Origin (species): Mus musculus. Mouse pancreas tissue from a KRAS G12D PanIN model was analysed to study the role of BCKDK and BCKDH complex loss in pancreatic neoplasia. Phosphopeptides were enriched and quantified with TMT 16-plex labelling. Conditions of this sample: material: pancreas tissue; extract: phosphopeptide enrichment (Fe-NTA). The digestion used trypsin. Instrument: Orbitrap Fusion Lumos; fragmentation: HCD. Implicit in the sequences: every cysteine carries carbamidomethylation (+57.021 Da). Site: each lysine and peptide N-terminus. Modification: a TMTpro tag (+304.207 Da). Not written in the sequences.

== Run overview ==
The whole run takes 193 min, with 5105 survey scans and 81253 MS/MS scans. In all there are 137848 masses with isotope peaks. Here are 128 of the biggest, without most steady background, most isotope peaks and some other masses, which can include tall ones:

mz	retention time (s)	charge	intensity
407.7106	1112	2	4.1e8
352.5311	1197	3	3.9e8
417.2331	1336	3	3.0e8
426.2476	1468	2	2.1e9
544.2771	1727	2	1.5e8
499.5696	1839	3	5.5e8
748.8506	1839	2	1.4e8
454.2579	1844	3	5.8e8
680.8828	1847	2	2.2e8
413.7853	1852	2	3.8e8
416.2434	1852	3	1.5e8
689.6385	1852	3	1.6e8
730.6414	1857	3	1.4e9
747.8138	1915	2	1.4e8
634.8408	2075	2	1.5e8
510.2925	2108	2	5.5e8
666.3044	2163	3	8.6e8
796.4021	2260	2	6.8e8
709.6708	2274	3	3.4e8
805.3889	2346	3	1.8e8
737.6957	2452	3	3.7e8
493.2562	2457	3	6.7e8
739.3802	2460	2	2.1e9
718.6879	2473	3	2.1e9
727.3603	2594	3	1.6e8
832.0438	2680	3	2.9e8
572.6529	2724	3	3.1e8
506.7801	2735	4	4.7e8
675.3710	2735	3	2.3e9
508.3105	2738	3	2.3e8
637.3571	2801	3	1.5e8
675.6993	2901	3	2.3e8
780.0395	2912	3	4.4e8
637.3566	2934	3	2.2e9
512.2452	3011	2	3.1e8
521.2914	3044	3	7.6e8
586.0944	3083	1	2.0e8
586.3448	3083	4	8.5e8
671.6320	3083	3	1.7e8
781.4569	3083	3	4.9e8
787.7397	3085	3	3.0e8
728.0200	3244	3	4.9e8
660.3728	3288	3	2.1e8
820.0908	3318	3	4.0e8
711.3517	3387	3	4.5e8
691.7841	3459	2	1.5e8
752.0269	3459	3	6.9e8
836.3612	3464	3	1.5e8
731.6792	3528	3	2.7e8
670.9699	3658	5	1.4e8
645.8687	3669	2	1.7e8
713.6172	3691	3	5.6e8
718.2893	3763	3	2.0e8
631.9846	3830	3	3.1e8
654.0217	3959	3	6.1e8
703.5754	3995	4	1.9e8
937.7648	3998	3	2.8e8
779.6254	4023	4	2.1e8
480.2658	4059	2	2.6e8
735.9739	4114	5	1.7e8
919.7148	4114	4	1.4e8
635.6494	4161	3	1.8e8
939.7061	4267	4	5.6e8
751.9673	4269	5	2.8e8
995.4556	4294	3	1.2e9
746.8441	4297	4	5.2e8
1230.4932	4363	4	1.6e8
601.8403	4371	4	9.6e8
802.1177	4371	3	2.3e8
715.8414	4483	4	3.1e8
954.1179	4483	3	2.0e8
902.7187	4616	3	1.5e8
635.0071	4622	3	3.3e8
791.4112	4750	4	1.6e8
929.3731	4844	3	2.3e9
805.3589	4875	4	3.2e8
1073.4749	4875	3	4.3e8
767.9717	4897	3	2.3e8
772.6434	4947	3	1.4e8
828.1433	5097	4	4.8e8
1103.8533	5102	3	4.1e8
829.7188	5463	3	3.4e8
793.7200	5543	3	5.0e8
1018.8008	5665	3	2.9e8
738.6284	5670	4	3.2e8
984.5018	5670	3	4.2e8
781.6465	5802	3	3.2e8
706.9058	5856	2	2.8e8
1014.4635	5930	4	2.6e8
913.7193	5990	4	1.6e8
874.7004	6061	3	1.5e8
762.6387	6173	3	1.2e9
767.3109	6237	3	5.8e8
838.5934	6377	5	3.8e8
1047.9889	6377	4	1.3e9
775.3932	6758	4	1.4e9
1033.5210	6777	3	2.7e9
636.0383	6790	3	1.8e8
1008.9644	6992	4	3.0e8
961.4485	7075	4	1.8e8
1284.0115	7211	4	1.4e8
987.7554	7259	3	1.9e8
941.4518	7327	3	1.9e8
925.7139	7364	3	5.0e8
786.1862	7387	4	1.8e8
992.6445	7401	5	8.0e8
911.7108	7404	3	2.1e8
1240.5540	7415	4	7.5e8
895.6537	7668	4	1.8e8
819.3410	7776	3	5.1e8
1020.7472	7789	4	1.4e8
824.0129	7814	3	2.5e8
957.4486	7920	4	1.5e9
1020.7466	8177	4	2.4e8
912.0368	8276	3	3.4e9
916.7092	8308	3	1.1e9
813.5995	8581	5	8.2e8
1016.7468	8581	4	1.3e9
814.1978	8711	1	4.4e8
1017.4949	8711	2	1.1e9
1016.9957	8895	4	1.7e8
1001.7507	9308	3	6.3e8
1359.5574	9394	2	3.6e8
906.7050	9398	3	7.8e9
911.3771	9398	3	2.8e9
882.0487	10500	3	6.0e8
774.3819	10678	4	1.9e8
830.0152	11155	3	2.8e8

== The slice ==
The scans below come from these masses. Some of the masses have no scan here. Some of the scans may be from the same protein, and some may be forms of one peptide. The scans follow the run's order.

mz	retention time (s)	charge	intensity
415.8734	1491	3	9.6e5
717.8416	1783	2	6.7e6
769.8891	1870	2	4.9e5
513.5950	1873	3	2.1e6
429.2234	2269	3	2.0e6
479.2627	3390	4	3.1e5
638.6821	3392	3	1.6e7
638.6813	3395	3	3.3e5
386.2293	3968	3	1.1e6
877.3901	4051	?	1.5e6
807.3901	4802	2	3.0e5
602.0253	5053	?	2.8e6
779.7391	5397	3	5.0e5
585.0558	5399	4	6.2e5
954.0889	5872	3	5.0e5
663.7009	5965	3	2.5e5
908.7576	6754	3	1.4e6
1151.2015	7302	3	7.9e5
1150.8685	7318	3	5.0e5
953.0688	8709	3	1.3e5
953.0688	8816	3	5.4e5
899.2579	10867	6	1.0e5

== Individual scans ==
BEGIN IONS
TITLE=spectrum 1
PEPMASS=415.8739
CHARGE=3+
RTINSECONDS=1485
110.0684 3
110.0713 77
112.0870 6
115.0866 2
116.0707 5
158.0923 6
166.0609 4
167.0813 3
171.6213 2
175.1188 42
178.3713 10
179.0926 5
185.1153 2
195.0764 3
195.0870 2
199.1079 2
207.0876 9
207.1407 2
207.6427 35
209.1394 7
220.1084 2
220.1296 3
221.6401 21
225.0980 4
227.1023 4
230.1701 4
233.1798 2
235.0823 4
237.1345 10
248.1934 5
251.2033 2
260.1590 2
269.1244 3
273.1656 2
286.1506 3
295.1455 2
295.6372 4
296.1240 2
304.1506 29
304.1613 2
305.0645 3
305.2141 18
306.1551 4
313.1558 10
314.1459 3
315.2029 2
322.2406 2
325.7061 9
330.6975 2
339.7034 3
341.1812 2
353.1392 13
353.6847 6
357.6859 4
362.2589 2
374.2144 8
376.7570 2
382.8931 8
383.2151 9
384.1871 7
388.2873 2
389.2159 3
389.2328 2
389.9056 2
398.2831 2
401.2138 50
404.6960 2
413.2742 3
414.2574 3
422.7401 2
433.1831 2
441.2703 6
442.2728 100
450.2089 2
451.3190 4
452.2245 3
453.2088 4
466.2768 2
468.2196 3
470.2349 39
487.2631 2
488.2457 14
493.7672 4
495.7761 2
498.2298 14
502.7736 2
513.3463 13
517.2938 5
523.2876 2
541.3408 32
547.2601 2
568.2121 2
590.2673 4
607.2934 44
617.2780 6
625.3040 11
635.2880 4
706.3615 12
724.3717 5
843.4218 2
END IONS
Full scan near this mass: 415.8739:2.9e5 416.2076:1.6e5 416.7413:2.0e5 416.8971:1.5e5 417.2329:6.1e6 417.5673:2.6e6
Peak labels: 442.2728 [b1]; 110.0713 [imm H]; 401.2138 [y3]; 607.2934 [y5-H3PO4]; 175.1188 [y1]; 470.2349 [y4-H3PO4]; 541.3408 [b2]; 304.1506 [y5-H3PO4²⁺]; 221.6401 [b1²⁺]; 305.2141 [cleaved tag]; 513.3463 [a2]; 353.1392 [y5²⁺]; 706.3615 [y6-H3PO4]; 237.1345 [internal-VH]; 383.2151 [parent-H3PO4³⁺]; 374.2144 [b4-H3PO4²⁺]; 384.1871 [y3-NH3]; 209.1394 [internal-VH-CO]; 158.0923 [y1-NH3]; 112.0870 [imm R-NH3]; 353.6847 [y6-H3PO4²⁺]; 227.1023 [internal-PE]; 339.7034 [b3²⁺]; 305.0645 [internal-HS(ph)]; 286.1506 [y2-H2O]; 487.2631 [b6-H3PO4²⁺]; 304.1613 [y2]; 568.2121 [y4]; 422.7401 [b5-H3PO4²⁺]; 330.6975 [b3-H2O²⁺]; 199.1079 [internal-PE-CO]
Possible identities: {"HVHS(ph)PER": "almost certain, 99%"}

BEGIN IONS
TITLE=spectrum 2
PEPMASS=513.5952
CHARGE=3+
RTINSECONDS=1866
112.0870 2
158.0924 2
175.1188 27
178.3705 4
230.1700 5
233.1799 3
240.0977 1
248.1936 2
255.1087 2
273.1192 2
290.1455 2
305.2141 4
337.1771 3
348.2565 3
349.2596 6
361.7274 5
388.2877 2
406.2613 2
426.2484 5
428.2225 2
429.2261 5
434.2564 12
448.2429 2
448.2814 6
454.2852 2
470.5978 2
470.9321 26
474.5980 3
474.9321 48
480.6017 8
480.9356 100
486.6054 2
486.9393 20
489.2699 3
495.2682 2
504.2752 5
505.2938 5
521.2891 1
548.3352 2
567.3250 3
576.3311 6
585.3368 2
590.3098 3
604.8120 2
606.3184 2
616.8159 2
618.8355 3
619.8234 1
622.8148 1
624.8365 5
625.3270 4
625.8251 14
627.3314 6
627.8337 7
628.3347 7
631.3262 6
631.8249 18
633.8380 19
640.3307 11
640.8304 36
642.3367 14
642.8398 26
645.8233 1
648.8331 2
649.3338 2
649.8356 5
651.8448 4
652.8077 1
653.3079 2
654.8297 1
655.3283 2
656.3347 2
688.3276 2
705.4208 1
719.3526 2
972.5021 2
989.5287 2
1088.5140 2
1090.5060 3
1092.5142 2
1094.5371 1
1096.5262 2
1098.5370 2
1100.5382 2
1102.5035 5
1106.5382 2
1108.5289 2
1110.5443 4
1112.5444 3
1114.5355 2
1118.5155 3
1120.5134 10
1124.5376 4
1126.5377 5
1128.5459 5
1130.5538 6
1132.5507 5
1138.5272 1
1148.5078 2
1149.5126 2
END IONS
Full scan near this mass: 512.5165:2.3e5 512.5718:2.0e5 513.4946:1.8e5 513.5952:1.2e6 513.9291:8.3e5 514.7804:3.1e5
Peak labels: 480.9356 [parent-H3PO4³⁺]; 175.1188 [y1]; 633.8380 [b6-H3PO4²⁺]; 434.2564 [b1]; 576.3311 [b5-H3PO4²⁺]; 361.7274 [y3²⁺]; 504.2752 [y6-H3PO4²⁺]; 426.2484 [y4²⁺]; 305.2141 [cleaved tag]; 590.3098 [b3-H3PO4]; 112.0870 [imm R-NH3]; 158.0924 [y1-NH3]; 719.3526 [b4-H3PO4]; 290.1455 [y2]; 273.1192 [y2-NH3]; 406.2613 [a1]; 521.2891 [b2]; 705.4208 [y3-NH3]
Possible identities: {"ESS(ph)EKDR": "highly likely, 95%"}

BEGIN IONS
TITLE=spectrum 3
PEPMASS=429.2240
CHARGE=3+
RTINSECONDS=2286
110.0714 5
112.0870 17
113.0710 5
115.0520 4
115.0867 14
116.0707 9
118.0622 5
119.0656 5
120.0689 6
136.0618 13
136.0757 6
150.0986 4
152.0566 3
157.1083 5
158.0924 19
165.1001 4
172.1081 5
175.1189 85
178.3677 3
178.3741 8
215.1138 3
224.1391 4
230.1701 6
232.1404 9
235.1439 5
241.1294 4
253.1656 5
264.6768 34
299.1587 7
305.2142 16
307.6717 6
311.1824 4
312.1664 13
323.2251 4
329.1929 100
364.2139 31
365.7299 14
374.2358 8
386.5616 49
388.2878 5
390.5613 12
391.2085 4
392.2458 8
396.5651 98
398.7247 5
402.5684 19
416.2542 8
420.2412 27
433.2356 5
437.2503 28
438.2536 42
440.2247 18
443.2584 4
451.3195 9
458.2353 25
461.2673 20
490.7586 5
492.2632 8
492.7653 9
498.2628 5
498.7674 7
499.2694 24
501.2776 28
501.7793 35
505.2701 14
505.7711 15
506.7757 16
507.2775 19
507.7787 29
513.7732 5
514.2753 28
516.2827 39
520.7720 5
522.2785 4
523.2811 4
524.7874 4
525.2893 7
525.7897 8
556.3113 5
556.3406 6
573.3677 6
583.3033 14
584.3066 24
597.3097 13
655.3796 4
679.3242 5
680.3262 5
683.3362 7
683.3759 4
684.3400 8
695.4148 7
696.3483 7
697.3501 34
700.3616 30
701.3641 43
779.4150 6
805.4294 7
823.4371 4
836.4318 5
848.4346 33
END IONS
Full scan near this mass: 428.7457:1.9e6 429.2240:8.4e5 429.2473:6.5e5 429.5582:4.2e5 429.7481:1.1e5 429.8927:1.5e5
Peak labels: 329.1929 [y3]; 396.5651 [parent-H3PO4³⁺]; 175.1189 [y1]; 364.2139 [y6²⁺]; 458.2353 [y4]; 461.2673 [b2-H3PO4]; 158.0924 [y1-NH3]; 440.2247 [y4-H2O]; 112.0870 [imm R-NH3]; 305.2142 [cleaved tag]; 365.7299 [b4-H3PO4²⁺]; 312.1664 [y3-NH3]; 597.3097 [y5-NH3]; 232.1404 [y2]; 392.2458 [b1]; 299.1587 [y5-NH3²⁺]; 307.6717 [y5²⁺]; 157.1083 [y1-H2O]; 398.7247 [y7-H3PO4²⁺]; 311.1824 [y3-H2O]; 165.1001 [y3²⁺]; 215.1138 [y2-NH3]
Possible identities: {"SS(ph)LREPGR": "almost certain, 98%"}

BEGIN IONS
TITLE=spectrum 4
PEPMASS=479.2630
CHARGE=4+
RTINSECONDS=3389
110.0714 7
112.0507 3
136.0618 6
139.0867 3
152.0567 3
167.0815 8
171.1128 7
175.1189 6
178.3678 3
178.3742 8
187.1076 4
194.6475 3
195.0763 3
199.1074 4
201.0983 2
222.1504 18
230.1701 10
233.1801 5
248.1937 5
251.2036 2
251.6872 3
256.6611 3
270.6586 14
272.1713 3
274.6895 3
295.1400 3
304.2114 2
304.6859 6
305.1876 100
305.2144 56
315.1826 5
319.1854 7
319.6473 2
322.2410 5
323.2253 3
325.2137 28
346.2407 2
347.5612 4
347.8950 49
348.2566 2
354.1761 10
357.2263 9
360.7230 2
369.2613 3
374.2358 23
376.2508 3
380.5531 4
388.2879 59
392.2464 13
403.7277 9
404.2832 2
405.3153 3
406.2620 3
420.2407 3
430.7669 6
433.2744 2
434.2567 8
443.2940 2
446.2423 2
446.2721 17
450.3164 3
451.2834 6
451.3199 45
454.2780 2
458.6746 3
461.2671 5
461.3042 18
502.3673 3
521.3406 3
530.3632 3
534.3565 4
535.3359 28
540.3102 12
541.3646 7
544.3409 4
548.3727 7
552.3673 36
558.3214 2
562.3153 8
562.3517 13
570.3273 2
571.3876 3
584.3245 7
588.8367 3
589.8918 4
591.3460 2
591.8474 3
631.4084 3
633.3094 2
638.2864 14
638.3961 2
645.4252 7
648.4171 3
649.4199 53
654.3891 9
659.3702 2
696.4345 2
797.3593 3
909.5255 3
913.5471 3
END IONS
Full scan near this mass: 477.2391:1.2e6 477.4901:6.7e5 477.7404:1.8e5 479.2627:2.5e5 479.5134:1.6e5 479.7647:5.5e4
Peak labels: 305.2144 [cleaved tag]; 649.4199 [y3]; 451.3199 [y1]; 552.3673 [y2]; 325.2137 [y3²⁺]; 535.3359 [y2-NH3]; 638.2864 [b3-H3PO4]; 584.3245 [b5-H3PO4²⁺]; 541.3646 [y4²⁺]; 589.8918 [y5²⁺]; 534.3565 [y2-H2O]; 631.4084 [y3-H2O]; 633.3094 [b5²⁺]
Possible identities: {"S(ph)PS(ph)PKPTK": "almost certain, 99%"}

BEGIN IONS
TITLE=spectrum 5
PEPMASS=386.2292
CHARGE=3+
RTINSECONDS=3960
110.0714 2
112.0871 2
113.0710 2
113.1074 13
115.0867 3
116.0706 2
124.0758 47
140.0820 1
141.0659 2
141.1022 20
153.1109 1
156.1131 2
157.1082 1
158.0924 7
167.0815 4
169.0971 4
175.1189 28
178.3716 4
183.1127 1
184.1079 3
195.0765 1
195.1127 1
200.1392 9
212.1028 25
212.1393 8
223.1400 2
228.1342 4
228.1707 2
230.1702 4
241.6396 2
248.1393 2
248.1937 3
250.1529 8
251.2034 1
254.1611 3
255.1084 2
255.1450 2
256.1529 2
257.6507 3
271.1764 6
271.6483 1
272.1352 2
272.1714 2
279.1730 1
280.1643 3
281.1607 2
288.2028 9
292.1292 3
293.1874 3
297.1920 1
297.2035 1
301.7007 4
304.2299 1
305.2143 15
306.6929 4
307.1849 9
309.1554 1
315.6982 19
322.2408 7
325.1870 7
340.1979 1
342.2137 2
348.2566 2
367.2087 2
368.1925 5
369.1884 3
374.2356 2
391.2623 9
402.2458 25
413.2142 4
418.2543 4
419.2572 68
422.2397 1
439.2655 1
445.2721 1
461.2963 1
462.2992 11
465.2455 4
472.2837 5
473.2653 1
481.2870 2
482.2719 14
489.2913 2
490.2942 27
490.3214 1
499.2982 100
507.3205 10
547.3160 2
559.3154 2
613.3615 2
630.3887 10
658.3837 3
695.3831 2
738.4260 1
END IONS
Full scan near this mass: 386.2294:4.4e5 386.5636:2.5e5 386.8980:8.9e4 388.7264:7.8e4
Peak labels: no ion series assigned
Possible identities: not identified

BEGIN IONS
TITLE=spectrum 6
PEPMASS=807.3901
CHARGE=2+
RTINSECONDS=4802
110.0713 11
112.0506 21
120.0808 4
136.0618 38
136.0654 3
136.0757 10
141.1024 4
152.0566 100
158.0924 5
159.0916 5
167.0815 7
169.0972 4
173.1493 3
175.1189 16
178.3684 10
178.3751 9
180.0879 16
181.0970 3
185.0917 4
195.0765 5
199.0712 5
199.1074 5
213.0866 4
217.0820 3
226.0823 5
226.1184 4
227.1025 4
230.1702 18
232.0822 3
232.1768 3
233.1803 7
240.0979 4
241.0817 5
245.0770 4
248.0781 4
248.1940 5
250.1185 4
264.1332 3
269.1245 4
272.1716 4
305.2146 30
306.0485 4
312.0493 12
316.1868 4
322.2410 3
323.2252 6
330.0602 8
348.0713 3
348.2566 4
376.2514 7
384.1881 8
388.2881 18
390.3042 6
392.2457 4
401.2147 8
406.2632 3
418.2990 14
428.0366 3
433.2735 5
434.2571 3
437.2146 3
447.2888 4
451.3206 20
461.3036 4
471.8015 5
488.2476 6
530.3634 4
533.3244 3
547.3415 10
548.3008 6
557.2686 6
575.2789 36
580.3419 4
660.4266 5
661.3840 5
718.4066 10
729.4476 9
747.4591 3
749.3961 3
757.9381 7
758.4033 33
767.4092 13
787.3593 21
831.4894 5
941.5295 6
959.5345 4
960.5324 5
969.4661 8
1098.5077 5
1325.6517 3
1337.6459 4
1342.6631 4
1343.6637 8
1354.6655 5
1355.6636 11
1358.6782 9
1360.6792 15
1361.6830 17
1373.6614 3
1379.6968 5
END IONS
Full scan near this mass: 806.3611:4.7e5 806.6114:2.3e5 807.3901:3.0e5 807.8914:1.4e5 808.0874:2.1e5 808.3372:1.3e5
Peak labels: 575.2789 [y5]; 758.4033 [parent-H3PO4²⁺]; 305.2146 [cleaved tag]; 787.3593 [y7]; 175.1189 [y1]; 418.2990 [b1]; 547.3415 [b2]; 729.4476 [b4-H3PO4]; 401.2147 [y3]; 384.1881 [y3-NH3]; 969.4661 [y9-H3PO4]; 488.2476 [y4]; 557.2686 [y5-H2O]; 390.3042 [a1]; 941.5295 [b6-H3PO4]; 1098.5077 [y10-H3PO4]; 158.0924 [y1-NH3]; 660.4266 [b3]
Possible identities: {"LEIS(ph)PDSSPER": "almost certain, 99%"}

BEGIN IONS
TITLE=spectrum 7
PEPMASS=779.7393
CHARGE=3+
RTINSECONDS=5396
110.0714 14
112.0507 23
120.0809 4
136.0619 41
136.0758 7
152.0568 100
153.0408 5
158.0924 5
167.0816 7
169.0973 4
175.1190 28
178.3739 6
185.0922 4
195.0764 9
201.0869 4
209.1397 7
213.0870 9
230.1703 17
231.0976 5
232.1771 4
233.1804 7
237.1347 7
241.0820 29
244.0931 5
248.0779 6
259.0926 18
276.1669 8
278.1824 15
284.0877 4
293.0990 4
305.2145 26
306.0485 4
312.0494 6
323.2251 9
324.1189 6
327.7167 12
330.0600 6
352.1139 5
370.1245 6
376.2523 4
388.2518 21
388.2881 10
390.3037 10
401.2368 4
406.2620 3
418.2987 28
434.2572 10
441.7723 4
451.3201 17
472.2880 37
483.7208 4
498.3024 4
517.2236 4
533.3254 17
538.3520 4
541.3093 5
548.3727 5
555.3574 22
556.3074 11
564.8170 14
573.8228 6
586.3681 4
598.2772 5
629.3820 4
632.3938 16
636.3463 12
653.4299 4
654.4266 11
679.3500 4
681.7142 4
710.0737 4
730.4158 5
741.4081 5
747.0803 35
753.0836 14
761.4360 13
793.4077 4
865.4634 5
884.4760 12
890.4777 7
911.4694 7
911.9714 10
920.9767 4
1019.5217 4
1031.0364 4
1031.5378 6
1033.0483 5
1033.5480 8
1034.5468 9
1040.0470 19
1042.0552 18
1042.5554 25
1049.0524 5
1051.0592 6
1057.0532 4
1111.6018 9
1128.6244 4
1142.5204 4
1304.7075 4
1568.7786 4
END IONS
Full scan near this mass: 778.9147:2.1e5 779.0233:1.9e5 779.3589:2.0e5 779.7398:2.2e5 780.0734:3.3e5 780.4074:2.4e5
Peak labels: 472.2880 [y4]; 747.0803 [parent-H3PO4³⁺]; 175.1190 [y1]; 418.2987 [b1]; 305.2145 [cleaved tag]; 555.3574 [b2]; 278.1824 [b2²⁺]; 564.8170 [y10-H3PO4²⁺]; 110.0714 [imm H]; 884.4760 [b13-H3PO4²⁺]; 327.7167 [b3²⁺]; 556.3074 [b7²⁺]; 654.4266 [b3]; 390.3037 [a1]; 911.9714 [y16-H3PO4²⁺+i]; 1111.6018 [b7]; 276.1669 [y2]; 911.4694 [y16-H3PO4²⁺]; 541.3093 [y5-H3PO4]; 158.0924 [y1-NH3]; 793.4077 [y14-H3PO4²⁺]; 120.0809 [imm F]; 1128.6244 [y10-H3PO4]; 441.7723 [b5²⁺]; 679.3500 [y12-H3PO4²⁺]
Possible identities: {"LHVVENDFVGRQS(ph)PVTR": "almost certain, 99%"}

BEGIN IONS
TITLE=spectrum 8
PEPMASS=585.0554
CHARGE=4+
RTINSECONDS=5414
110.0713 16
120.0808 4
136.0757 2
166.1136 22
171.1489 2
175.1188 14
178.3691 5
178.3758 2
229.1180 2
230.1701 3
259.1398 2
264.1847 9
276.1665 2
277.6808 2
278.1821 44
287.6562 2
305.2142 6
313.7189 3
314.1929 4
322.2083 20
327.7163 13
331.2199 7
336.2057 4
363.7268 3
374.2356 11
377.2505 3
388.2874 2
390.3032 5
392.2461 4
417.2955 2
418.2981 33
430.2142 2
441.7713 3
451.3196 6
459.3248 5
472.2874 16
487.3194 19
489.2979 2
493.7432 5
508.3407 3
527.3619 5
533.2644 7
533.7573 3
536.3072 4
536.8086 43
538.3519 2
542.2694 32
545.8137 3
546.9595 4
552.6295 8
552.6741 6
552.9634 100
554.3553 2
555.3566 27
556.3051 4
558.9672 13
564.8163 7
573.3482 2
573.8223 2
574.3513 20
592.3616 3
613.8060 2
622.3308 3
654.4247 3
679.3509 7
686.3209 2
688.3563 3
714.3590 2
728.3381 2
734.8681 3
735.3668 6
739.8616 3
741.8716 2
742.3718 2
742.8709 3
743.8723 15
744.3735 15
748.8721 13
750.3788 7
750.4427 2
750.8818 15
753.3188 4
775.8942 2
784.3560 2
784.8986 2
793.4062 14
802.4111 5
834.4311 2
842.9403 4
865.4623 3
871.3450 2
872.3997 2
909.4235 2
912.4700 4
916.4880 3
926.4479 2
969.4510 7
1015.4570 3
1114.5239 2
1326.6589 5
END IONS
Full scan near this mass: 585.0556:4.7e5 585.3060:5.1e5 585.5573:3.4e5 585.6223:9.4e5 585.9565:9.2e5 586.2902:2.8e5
Same neutral mass as scan 7, at another charge and at about the same time. Shared peaks include that scan's b2²⁺, b3, b3²⁺, b5²⁺, b7²⁺, y1, y2 and y4.
Peak labels: 278.1821 [b2²⁺]; 418.2981 [b1]; 555.3566 [b2]; 472.2874 [y4]; 110.0713 [imm H]; 744.3735 [y13-H3PO4²⁺+i]; 743.8723 [y13-H3PO4²⁺]; 793.4062 [y14-H3PO4²⁺]; 175.1188 [y1]; 327.7163 [b3²⁺]; 564.8163 [y10-H3PO4²⁺]; 679.3509 [y12-H3PO4²⁺]; 305.2142 [cleaved tag]; 390.3032 [a1]; 527.3619 [a2]; 336.2057 [internal-HVV]; 842.9403 [y15-H3PO4²⁺]; 556.3051 [b7²⁺]; 120.0808 [imm F]; 622.3308 [y11-H3PO4²⁺]; 654.4247 [b3]; 441.7713 [b5²⁺]; 377.2505 [b4²⁺]; 276.1665 [y2]; 613.8060 [y10²⁺]; 728.3381 [y12²⁺]; 259.1398 [y2-NH3]
Possible identities: {"LHVVENDFVGRQS(ph)PVTR": "almost certain, 99%"}

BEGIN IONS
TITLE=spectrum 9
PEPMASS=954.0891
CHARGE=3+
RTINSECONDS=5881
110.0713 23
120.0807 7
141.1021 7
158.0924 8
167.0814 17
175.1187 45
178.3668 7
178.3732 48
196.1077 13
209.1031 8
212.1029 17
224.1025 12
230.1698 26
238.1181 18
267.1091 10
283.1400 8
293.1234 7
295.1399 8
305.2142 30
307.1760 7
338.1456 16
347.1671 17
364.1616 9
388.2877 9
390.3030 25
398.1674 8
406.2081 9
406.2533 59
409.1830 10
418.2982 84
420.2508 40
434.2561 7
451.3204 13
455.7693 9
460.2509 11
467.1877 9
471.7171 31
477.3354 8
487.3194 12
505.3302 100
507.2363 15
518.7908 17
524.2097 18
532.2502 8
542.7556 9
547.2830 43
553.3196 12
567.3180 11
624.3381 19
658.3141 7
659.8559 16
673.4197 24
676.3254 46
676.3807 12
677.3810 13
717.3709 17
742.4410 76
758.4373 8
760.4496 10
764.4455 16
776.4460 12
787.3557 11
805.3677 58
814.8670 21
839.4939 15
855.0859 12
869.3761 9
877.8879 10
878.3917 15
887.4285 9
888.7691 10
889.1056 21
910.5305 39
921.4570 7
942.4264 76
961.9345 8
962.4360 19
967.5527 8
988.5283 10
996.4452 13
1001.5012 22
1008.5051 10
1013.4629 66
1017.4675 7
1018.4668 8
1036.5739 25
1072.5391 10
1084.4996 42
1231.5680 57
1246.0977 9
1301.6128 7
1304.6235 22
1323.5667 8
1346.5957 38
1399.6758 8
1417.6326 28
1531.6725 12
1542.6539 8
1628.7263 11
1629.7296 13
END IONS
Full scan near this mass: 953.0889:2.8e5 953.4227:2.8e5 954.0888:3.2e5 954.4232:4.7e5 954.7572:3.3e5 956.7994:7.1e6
Peak labels: 505.3302 [b2]; 418.2982 [b1]; 942.4264 [y8]; 742.4410 [b5-H3PO4]; 1013.4629 [y9]; 805.3677 [y7]; 1231.5680 [y11]; 676.3254 [y6]; 175.1187 [y1]; 547.2830 [y5]; 1084.4996 [y10]; 910.5305 [b7-H3PO4]; 1346.5957 [y12]; 471.7171 [y8²⁺]; 305.2142 [cleaved tag]; 1417.6326 [y13]; 390.3030 [a1]; 673.4197 [b4]; 110.0713 [imm H]; 814.8670 [y15²⁺]; 962.4360 [y19-H3PO4²⁺+i]; 347.1671 [y3]; 212.1029 [internal-PN]; 338.1456 [internal-AHE]; 878.3917 [y17-H3PO4²⁺+i]; 507.2363 [y9²⁺]; 839.4939 [b6-H3PO4]; 1629.7296 [y15+i]; 996.4452 [y9-NH3]; 1531.6725 [y14]; 487.3194 [b2-H2O]; 1628.7263 [y15]; 787.3557 [y7-H2O]; 460.2509 [y4]; 409.1830 [internal-AAHE]; 877.8879 [y17-H3PO4²⁺]; 1008.5051 [b7]; 267.1091 [internal-HE]; 467.1877 [internal-AHEE]; 542.7556 [y10²⁺]; 961.9345 [y19-H3PO4²⁺]; 283.1400 [internal-PNA]; 398.1674 [internal-PNAD]; 477.3354 [a2]; 158.0924 [y1-NH3]; 967.5527 [b8-H3PO4]; 209.1031 [internal-AH]; 120.0807 [imm F]; 658.3141 [y6-H2O]
Possible identities: {"ISPAS(ph)PAGS(ph)PNADFAAHEESLGDR": "almost certain, 99%"}

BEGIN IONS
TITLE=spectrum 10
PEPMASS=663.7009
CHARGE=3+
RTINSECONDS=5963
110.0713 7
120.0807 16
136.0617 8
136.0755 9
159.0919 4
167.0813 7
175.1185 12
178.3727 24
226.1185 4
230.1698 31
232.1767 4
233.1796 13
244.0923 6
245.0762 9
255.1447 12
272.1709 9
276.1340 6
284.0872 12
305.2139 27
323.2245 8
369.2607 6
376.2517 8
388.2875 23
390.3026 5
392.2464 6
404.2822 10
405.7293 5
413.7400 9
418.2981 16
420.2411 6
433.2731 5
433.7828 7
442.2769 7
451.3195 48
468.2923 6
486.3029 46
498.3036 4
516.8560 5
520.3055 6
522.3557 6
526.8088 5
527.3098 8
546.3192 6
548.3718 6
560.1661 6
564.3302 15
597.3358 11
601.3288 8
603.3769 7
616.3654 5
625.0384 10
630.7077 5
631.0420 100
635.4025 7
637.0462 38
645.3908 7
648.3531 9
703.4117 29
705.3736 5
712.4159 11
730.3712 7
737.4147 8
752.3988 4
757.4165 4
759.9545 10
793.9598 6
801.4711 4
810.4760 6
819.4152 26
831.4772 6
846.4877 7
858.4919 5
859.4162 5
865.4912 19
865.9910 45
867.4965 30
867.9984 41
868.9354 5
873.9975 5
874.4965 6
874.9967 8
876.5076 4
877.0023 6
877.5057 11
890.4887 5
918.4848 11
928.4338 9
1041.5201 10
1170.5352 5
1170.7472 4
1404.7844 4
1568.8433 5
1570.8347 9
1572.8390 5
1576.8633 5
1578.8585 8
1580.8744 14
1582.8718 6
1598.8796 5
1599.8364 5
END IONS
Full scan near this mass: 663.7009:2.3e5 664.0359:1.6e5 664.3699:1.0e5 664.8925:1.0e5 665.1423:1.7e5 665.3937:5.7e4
Peak labels: 631.0420 [parent-H3PO4³⁺]; 486.3029 [y4]; 703.4117 [b7-H3PO4²⁺]; 305.2139 [cleaved tag]; 418.2981 [b1]; 255.1447 [y2-NH3]; 175.1185 [y1]; 759.9545 [b8-H3PO4²⁺]; 1041.5201 [y9-H3PO4]; 928.4338 [y8-H3PO4]; 272.1709 [y2]; 601.3288 [y5]; 737.4147 [y10-H3PO4²⁺]; 730.3712 [y6]; 810.4760 [b9-H3PO4²⁺]; 468.2923 [y4-H2O]; 390.3026 [a1]; 1599.8364 [b8-NH3]; 516.8560 [b4-H3PO4²⁺]; 859.4162 [y7]; 752.3988 [b7²⁺]
Possible identities: {"LKIS(ph)EEDLTPR": "almost certain, 99%"}

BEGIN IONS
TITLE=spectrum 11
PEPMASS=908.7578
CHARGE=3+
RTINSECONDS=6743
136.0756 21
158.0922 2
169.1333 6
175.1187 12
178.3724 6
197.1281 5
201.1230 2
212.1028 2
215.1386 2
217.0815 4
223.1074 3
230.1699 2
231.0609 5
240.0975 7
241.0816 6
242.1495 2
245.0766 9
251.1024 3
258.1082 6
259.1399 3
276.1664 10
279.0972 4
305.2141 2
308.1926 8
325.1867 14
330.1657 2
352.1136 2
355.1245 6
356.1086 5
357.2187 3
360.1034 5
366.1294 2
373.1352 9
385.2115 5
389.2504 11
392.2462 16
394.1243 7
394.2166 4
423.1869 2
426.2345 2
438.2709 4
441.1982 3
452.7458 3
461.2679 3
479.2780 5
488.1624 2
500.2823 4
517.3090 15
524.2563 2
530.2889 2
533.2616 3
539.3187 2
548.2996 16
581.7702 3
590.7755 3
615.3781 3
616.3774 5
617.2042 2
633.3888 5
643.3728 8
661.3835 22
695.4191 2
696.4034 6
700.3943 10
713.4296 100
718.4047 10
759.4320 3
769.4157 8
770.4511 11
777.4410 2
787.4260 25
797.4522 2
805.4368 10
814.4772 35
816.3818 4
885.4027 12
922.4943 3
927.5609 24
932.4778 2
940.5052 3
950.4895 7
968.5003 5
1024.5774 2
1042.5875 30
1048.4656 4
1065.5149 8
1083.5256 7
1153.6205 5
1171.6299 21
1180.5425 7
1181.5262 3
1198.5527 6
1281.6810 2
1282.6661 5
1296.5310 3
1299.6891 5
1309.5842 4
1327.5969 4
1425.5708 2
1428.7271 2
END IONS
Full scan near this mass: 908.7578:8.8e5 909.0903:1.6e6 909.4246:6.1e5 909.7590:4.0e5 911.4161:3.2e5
Peak labels: 713.4296 [y6]; 814.4772 [y7]; 1042.5875 [y9]; 927.5609 [y8]; 661.3835 [b4-H3PO4]; 136.0756 [imm Y]; 1171.6299 [y10]; 392.2462 [b1]; 548.2996 [b3-H3PO4]; 517.3090 [y4]; 325.1867 [internal-PVQ]; 175.1187 [y1]; 885.4027 [b6-H2O]; 389.2504 [y3]; 276.1664 [y2]; 805.4368 [b6-H3PO4]; 718.4047 [b5-H3PO4]; 245.0766 [internal-DE]; 373.1352 [internal-DEQ]; 240.0975 [internal-EQ-H2O]; 394.1243 [internal-YDD]; 1083.5256 [b8-H3PO4]; 258.1082 [internal-EQ]; 696.4034 [y6-NH3]; 169.1333 [internal-PV-CO]; 355.1245 [internal-DEQ-H2O]; 1198.5527 [b9-H3PO4]; 968.5003 [b7-H3PO4]; 616.3774 [y5]; 1299.6891 [y11]; 479.2780 [b2]; 231.0609 [internal-DD]; 1282.6661 [y11-NH3]; 360.1034 [internal-DDE]; 197.1281 [internal-PV]; 1153.6205 [y10-H2O]; 816.3818 [b5]; 1048.4656 [b7-H2O]; 279.0972 [internal-YD]; 217.0815 [internal-DE-CO]; 500.2823 [y4-NH3]; 1327.5969 [b10-H3PO4]; 438.2709 [internal-PVQL]; 357.2187 [y6²⁺]; 1296.5310 [b9]; 223.1074 [internal-SY-CO]; 259.1399 [y2-NH3]; 251.1024 [internal-SY]; 461.2679 [b2-H2O]; 305.2141 [cleaved tag]; 242.1495 [internal-QL]; 539.3187 [internal-PVQLT]; 215.1386 [internal-LT]; 158.0922 [y1-NH3]; 330.1657 [internal-DLT]; 695.4191 [y6-H2O]; 426.2345 [internal-TPVQ]; 366.1294 [internal-SYD]; 797.4522 [y7-NH3]; 1425.5708 [b10]; 1024.5774 [y9-H2O]; 1428.7271 [y12]; 488.1624 [internal-DDEQ]; 1281.6810 [y11-H2O]
Possible identities: {"SSS(ph)LGSYDDEQEDLTPVQLTR": "almost certain, 99%"}

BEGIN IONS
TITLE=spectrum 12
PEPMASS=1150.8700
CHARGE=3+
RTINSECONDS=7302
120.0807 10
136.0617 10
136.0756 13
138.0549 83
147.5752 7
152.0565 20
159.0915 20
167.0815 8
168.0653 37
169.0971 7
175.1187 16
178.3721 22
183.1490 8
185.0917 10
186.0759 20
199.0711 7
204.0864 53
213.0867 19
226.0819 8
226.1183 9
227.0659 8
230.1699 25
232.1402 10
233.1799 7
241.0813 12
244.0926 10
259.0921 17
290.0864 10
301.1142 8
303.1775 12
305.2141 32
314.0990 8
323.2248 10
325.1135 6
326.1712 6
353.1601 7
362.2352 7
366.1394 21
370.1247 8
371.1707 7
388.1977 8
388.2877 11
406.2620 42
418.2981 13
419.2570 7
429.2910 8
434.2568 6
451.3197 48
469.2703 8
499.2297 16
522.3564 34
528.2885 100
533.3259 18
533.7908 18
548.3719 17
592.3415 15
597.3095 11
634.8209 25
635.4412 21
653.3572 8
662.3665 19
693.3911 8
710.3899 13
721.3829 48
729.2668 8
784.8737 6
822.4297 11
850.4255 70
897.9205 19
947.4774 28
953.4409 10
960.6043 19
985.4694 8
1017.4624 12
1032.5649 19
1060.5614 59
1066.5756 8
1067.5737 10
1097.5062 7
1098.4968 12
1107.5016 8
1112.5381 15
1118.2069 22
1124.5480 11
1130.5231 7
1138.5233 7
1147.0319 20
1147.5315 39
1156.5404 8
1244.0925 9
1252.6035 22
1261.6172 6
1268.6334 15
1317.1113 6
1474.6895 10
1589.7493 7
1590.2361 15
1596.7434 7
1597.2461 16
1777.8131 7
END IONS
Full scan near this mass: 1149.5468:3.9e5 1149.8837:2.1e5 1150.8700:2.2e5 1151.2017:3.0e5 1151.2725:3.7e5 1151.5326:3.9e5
Peak labels: 528.2885 [y5]; 850.4255 [b4]; 1060.5614 [b6]; 721.3829 [b3]; 406.2620 [b1]; 1147.5315 [y10-NH3]; 305.2141 [cleaved tag]; 947.4774 [b5]; 634.8209 [y12-H3PO4²⁺]; 1118.2069 [parent-H3PO4³⁺]; 159.0915 [imm W]; 1147.0319 [y21-H3PO4²⁺]; 1032.5649 [a6]; 897.9205 [y17-H3PO4²⁺]; 533.7908 [y10-H3PO4²⁺]; 175.1187 [y1]; 499.2297 [internal-PSWQ]; 1268.6334 [y12-H3PO4]; 592.3415 [b2]; 710.3899 [y7-H3PO4]; 303.1775 [y3]; 1098.4968 [y20-H3PO4²⁺]; 597.3095 [y6-H3PO4]; 822.4297 [a4]; 232.1402 [y2]; 1067.5737 [y10-H3PO4+i]; 301.1142 [internal-NAD]; 1066.5756 [y10-H3PO4]; 693.3911 [a3]; 469.2703 [y9-H3PO4²⁺]; 353.1601 [internal-PSW-H2O]; 1589.7493 [b26-H3PO4²⁺]; 371.1707 [internal-PSW]; 784.8737 [y15-H3PO4²⁺]
Possible identities: {"TWEEPIPSWQPENADSDEARLS(ph)PQAGR": "almost certain, 99%"}

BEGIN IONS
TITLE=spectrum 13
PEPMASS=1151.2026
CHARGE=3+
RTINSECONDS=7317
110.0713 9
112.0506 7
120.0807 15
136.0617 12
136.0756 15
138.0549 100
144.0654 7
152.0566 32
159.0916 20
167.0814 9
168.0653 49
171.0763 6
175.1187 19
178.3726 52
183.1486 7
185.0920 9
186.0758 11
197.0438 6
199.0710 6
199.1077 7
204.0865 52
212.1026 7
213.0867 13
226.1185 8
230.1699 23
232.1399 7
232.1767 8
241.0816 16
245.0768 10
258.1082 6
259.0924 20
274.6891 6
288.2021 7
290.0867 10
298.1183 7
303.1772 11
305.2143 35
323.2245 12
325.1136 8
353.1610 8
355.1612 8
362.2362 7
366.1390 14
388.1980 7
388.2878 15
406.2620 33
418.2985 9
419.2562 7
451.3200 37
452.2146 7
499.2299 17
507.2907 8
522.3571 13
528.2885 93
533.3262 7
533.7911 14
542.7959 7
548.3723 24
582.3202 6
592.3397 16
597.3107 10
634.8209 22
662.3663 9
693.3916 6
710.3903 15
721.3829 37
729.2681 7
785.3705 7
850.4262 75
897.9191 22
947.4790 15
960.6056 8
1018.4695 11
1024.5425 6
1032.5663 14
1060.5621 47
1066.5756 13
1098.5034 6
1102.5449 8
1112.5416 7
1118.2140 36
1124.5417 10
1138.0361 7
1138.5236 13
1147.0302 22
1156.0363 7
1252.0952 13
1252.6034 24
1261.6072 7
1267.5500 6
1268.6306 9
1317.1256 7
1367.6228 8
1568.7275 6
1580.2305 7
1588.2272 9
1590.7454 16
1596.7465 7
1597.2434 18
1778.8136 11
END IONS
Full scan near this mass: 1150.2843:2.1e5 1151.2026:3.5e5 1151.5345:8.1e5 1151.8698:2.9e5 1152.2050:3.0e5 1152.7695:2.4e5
Peak labels: 528.2885 [y5]; 850.4262 [b4]; 1060.5621 [b6]; 721.3829 [b3]; 1118.2140 [parent-H3PO4³⁺]; 305.2143 [cleaved tag]; 406.2620 [b1]; 1252.6034 [y23-H3PO4²⁺+i]; 1147.0302 [y21-H3PO4²⁺]; 897.9191 [y17-H3PO4²⁺]; 634.8209 [y12-H3PO4²⁺]; 159.0916 [imm W]; 175.1187 [y1]; 499.2299 [internal-PSWQ]; 592.3397 [b2]; 947.4790 [b5]; 710.3903 [y7-H3PO4]; 1032.5663 [a6]; 533.7911 [y10-H3PO4²⁺]; 1066.5756 [y10-H3PO4]; 1252.0952 [y23-H3PO4²⁺]; 303.1772 [y3]; 597.3107 [y6-H3PO4]; 1268.6306 [y12-H3PO4]; 355.1612 [internal-QPE]; 232.1399 [y2]; 1568.7275 [y15-H3PO4]; 693.3916 [a3]; 1098.5034 [y20-H3PO4²⁺]
Possible identities: {"TWEEPIPSWQPENADSDEARLS(ph)PQAGR at M+1": "almost certain, 99%"}

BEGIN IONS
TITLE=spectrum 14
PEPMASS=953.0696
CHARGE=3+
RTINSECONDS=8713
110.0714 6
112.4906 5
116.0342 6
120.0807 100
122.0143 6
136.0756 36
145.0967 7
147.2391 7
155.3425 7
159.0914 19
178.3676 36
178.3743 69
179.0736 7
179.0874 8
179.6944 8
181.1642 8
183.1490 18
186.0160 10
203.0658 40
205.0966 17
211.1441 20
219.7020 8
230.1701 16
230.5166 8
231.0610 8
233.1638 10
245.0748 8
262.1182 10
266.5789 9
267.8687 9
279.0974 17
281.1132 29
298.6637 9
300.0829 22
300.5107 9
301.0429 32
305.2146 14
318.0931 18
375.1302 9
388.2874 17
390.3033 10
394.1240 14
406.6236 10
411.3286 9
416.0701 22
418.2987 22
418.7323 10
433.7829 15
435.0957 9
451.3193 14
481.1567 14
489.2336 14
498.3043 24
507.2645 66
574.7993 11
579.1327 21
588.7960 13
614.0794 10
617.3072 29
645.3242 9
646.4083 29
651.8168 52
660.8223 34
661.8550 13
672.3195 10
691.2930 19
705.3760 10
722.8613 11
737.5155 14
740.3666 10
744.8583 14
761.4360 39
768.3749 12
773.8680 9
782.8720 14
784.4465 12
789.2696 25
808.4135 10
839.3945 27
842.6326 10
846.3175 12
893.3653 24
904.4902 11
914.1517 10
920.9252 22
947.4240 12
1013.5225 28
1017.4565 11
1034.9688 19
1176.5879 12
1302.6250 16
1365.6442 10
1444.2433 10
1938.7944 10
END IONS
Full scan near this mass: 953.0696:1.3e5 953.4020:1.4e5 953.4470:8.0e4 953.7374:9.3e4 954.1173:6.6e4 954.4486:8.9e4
Peak labels: 507.2645 [b6²⁺]; 651.8168 [b9-H2O²⁺]; 203.0658 [y2-H3PO4]; 761.4360 [b4]; 136.0756 [imm Y]; 660.8223 [b9²⁺]; 301.0429 [y2]; 646.4083 [b3]; 617.3072 [b8²⁺]; 1013.5225 [b6]; 839.3945 [b12²⁺]; 789.2696 [y6]; 418.2987 [b1]; 416.0701 [y3]; 920.9252 [b13²⁺]; 579.1327 [y4]; 211.1441 [internal-PL]; 159.0914 [imm W]; 691.2930 [y6-H3PO4]; 1034.9688 [b15²⁺]; 183.1490 [internal-PL-CO]; 318.0931 [y3-H3PO4]; 279.0974 [internal-DY]; 1302.6250 [b9-H2O]; 305.2146 [cleaved tag]; 481.1567 [y4-H3PO4]; 489.2336 [internal-PLYD]; 394.1240 [internal-YDD]; 744.8583 [b10-H2O²⁺]; 588.7960 [b7²⁺]; 1176.5879 [b7]; 186.0160 [y1]; 390.3033 [a1]; 231.0610 [internal-DD]; 110.0714 [imm H]
Possible identities: {"LLDDHDYGSWGNYNNPLYDDS(ph)": "almost certain, 99%"}

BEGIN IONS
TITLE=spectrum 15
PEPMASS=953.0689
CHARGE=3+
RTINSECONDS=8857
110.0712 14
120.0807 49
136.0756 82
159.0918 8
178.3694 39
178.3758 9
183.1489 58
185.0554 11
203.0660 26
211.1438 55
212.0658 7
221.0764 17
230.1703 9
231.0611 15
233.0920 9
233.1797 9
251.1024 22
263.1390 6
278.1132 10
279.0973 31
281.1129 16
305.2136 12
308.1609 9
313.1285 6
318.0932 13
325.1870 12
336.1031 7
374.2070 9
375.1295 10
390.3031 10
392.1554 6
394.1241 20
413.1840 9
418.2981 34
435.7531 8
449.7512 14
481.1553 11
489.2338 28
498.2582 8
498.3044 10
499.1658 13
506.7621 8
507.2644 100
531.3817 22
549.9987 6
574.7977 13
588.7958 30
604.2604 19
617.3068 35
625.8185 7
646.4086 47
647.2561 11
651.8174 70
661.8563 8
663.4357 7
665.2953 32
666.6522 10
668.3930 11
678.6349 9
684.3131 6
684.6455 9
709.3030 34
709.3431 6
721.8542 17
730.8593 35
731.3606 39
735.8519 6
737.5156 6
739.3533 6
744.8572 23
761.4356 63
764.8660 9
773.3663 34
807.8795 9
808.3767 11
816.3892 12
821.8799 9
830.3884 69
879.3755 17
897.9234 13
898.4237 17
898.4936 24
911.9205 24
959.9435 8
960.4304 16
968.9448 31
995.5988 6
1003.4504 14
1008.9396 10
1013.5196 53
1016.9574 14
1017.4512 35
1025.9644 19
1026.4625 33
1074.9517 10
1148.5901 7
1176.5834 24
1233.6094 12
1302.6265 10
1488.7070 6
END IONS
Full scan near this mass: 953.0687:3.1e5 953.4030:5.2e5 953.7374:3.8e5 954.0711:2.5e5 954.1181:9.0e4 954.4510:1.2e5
The same precursor as scan 14, but 2 min later. A modification may sit on another residue here, which would move the fragments between the two sites. Shared peaks include that scan's b1, b3, b4, b6, b6²⁺, b7, b7²⁺ and b8²⁺.
Peak labels: 507.2644 [b6²⁺]; 136.0756 [imm Y]; 651.8174 [b9-H3PO4²⁺]; 830.3884 [b12-H3PO4²⁺]; 761.4356 [b4]; 183.1489 [internal-PL-CO]; 211.1438 [internal-PL]; 1013.5196 [b6]; 646.4086 [b3]; 617.3068 [b8²⁺]; 418.2981 [b1]; 773.3663 [b11-H3PO4²⁺]; 709.3030 [y6]; 1026.4625 [b15-H3PO4²⁺+i]; 968.9448 [b14-H3PO4²⁺]; 279.0973 [internal-DY]; 588.7958 [b7²⁺]; 489.2338 [internal-PLYD]; 203.0660 [y2-H2O]; 898.4936 [b5]; 911.9205 [b13-H3PO4²⁺]; 1176.5834 [b7]; 744.8572 [b10-H3PO4²⁺]; 251.1024 [internal-DY-CO]; 531.3817 [b2]; 394.1241 [internal-YDD]; 604.2604 [internal-PLYDD]; 1025.9644 [b15-H3PO4²⁺]; 879.3755 [b12²⁺]; 221.0764 [y2]; 231.0611 [internal-DD]; 110.0712 [imm H]; 449.7512 [b5²⁺]; 499.1658 [y4]; 318.0932 [y3-H2O]; 305.2136 [cleaved tag]; 1233.6094 [b8]; 325.1870 [internal-NPL]; 481.1553 [y4-H2O]; 390.3031 [a1]; 278.1132 [internal-NY]; 1302.6265 [b9-H3PO4]; 1074.9517 [b15²⁺]; 374.2070 [internal-PLY]; 498.2582 [b6-H2O²⁺]; 159.0918 [imm W]; 336.1031 [y3]; 1148.5901 [a7]; 1488.7070 [b10-H3PO4]; 392.1554 [internal-NYN]
Possible identities: {"LLDDHDYGS(ph)WGNYNNPLYDDS": "almost certain, 99%"}

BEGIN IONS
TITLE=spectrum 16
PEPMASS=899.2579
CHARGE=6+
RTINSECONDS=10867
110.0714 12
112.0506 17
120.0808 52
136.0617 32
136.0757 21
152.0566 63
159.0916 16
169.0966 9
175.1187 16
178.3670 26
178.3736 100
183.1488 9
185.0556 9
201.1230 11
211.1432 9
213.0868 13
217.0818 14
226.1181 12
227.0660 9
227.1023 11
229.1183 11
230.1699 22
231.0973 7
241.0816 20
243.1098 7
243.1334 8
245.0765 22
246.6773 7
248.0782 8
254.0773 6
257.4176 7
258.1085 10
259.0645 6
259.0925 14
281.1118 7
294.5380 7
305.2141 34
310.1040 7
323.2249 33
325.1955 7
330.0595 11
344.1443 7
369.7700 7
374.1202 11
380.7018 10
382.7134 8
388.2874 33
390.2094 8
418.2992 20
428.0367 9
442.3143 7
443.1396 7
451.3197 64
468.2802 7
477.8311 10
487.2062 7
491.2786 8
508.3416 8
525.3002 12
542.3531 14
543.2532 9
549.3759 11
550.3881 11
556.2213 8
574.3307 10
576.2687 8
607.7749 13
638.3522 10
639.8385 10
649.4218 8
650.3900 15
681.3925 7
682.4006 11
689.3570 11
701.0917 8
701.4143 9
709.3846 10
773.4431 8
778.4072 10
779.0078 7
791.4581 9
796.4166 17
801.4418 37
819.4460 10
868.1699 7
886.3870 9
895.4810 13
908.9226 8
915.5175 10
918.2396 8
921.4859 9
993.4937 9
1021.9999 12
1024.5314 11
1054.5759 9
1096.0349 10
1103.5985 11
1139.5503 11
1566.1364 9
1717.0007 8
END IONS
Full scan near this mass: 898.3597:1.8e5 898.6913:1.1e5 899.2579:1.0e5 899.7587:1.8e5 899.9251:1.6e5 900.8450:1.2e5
Peak labels: no ion series assigned
Possible identities: no confident match

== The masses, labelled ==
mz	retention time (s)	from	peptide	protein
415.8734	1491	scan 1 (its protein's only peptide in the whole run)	HVHS(ph)PER	Cachd1 (rests on one peptide)
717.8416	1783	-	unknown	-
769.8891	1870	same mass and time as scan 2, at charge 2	ESS(ph)EKDR	Rnps1
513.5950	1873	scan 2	ESS(ph)EKDR	Rnps1
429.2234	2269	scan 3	SS(ph)LREPGR	Pkp2
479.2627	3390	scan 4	S(ph)PS(ph)PKPTK	Rnps1
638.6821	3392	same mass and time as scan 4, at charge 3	S(ph)PS(ph)PKPTK	Rnps1
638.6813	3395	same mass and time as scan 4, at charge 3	S(ph)PS(ph)PKPTK	Rnps1
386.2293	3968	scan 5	unknown	-
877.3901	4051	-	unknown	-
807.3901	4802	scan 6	LEIS(ph)PDSSPER	Pkp2
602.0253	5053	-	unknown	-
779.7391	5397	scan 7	LHVVENDFVGRQS(ph)PVTR	Pkp2
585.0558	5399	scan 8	LHVVENDFVGRQS(ph)PVTR	Pkp2
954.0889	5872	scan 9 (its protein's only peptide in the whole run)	ISPAS(ph)PAGS(ph)PNADFAAHEESLGDR	Entr1 (rests on one peptide)
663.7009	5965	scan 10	LKIS(ph)EEDLTPR	Fam13a
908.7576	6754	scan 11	SSS(ph)LGSYDDEQEDLTPVQLTR	Fam13a
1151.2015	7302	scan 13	TWEEPIPSWQPENADSDEARLS(ph)PQAGR at M+1	Fam13a
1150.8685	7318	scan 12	TWEEPIPSWQPENADSDEARLS(ph)PQAGR	Fam13a
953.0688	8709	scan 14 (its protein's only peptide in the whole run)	LLDDHDYGSWGNYNNPLYDDS(ph)	Parm1 (rests on one peptide)
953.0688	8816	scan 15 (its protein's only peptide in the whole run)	LLDDHDYGS(ph)WGNYNNPLYDDS	Parm1 (rests on one peptide)
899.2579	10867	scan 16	unknown	-

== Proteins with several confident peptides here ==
- Scans 2 and 4: 2 peptides of RNA-binding protein with serine-rich domain 1 (Rnps1, Q99M28). These scans cover residues 51-57 and 155-162 of its 305 residues.
- Scans 3, 6, 7 and 8: 3 peptides of Plakophilin-2 (Pkp2, Q9CQ73). These scans cover residues 90-106, 148-158 and 268-275 of its 795 residues.
- Scans 10, 11, 12 and 13: 3 peptides of Protein FAM13A (Fam13a, Q8BGI4). These scans cover residues 246-272, 320-340 and 394-404 of its 693 residues.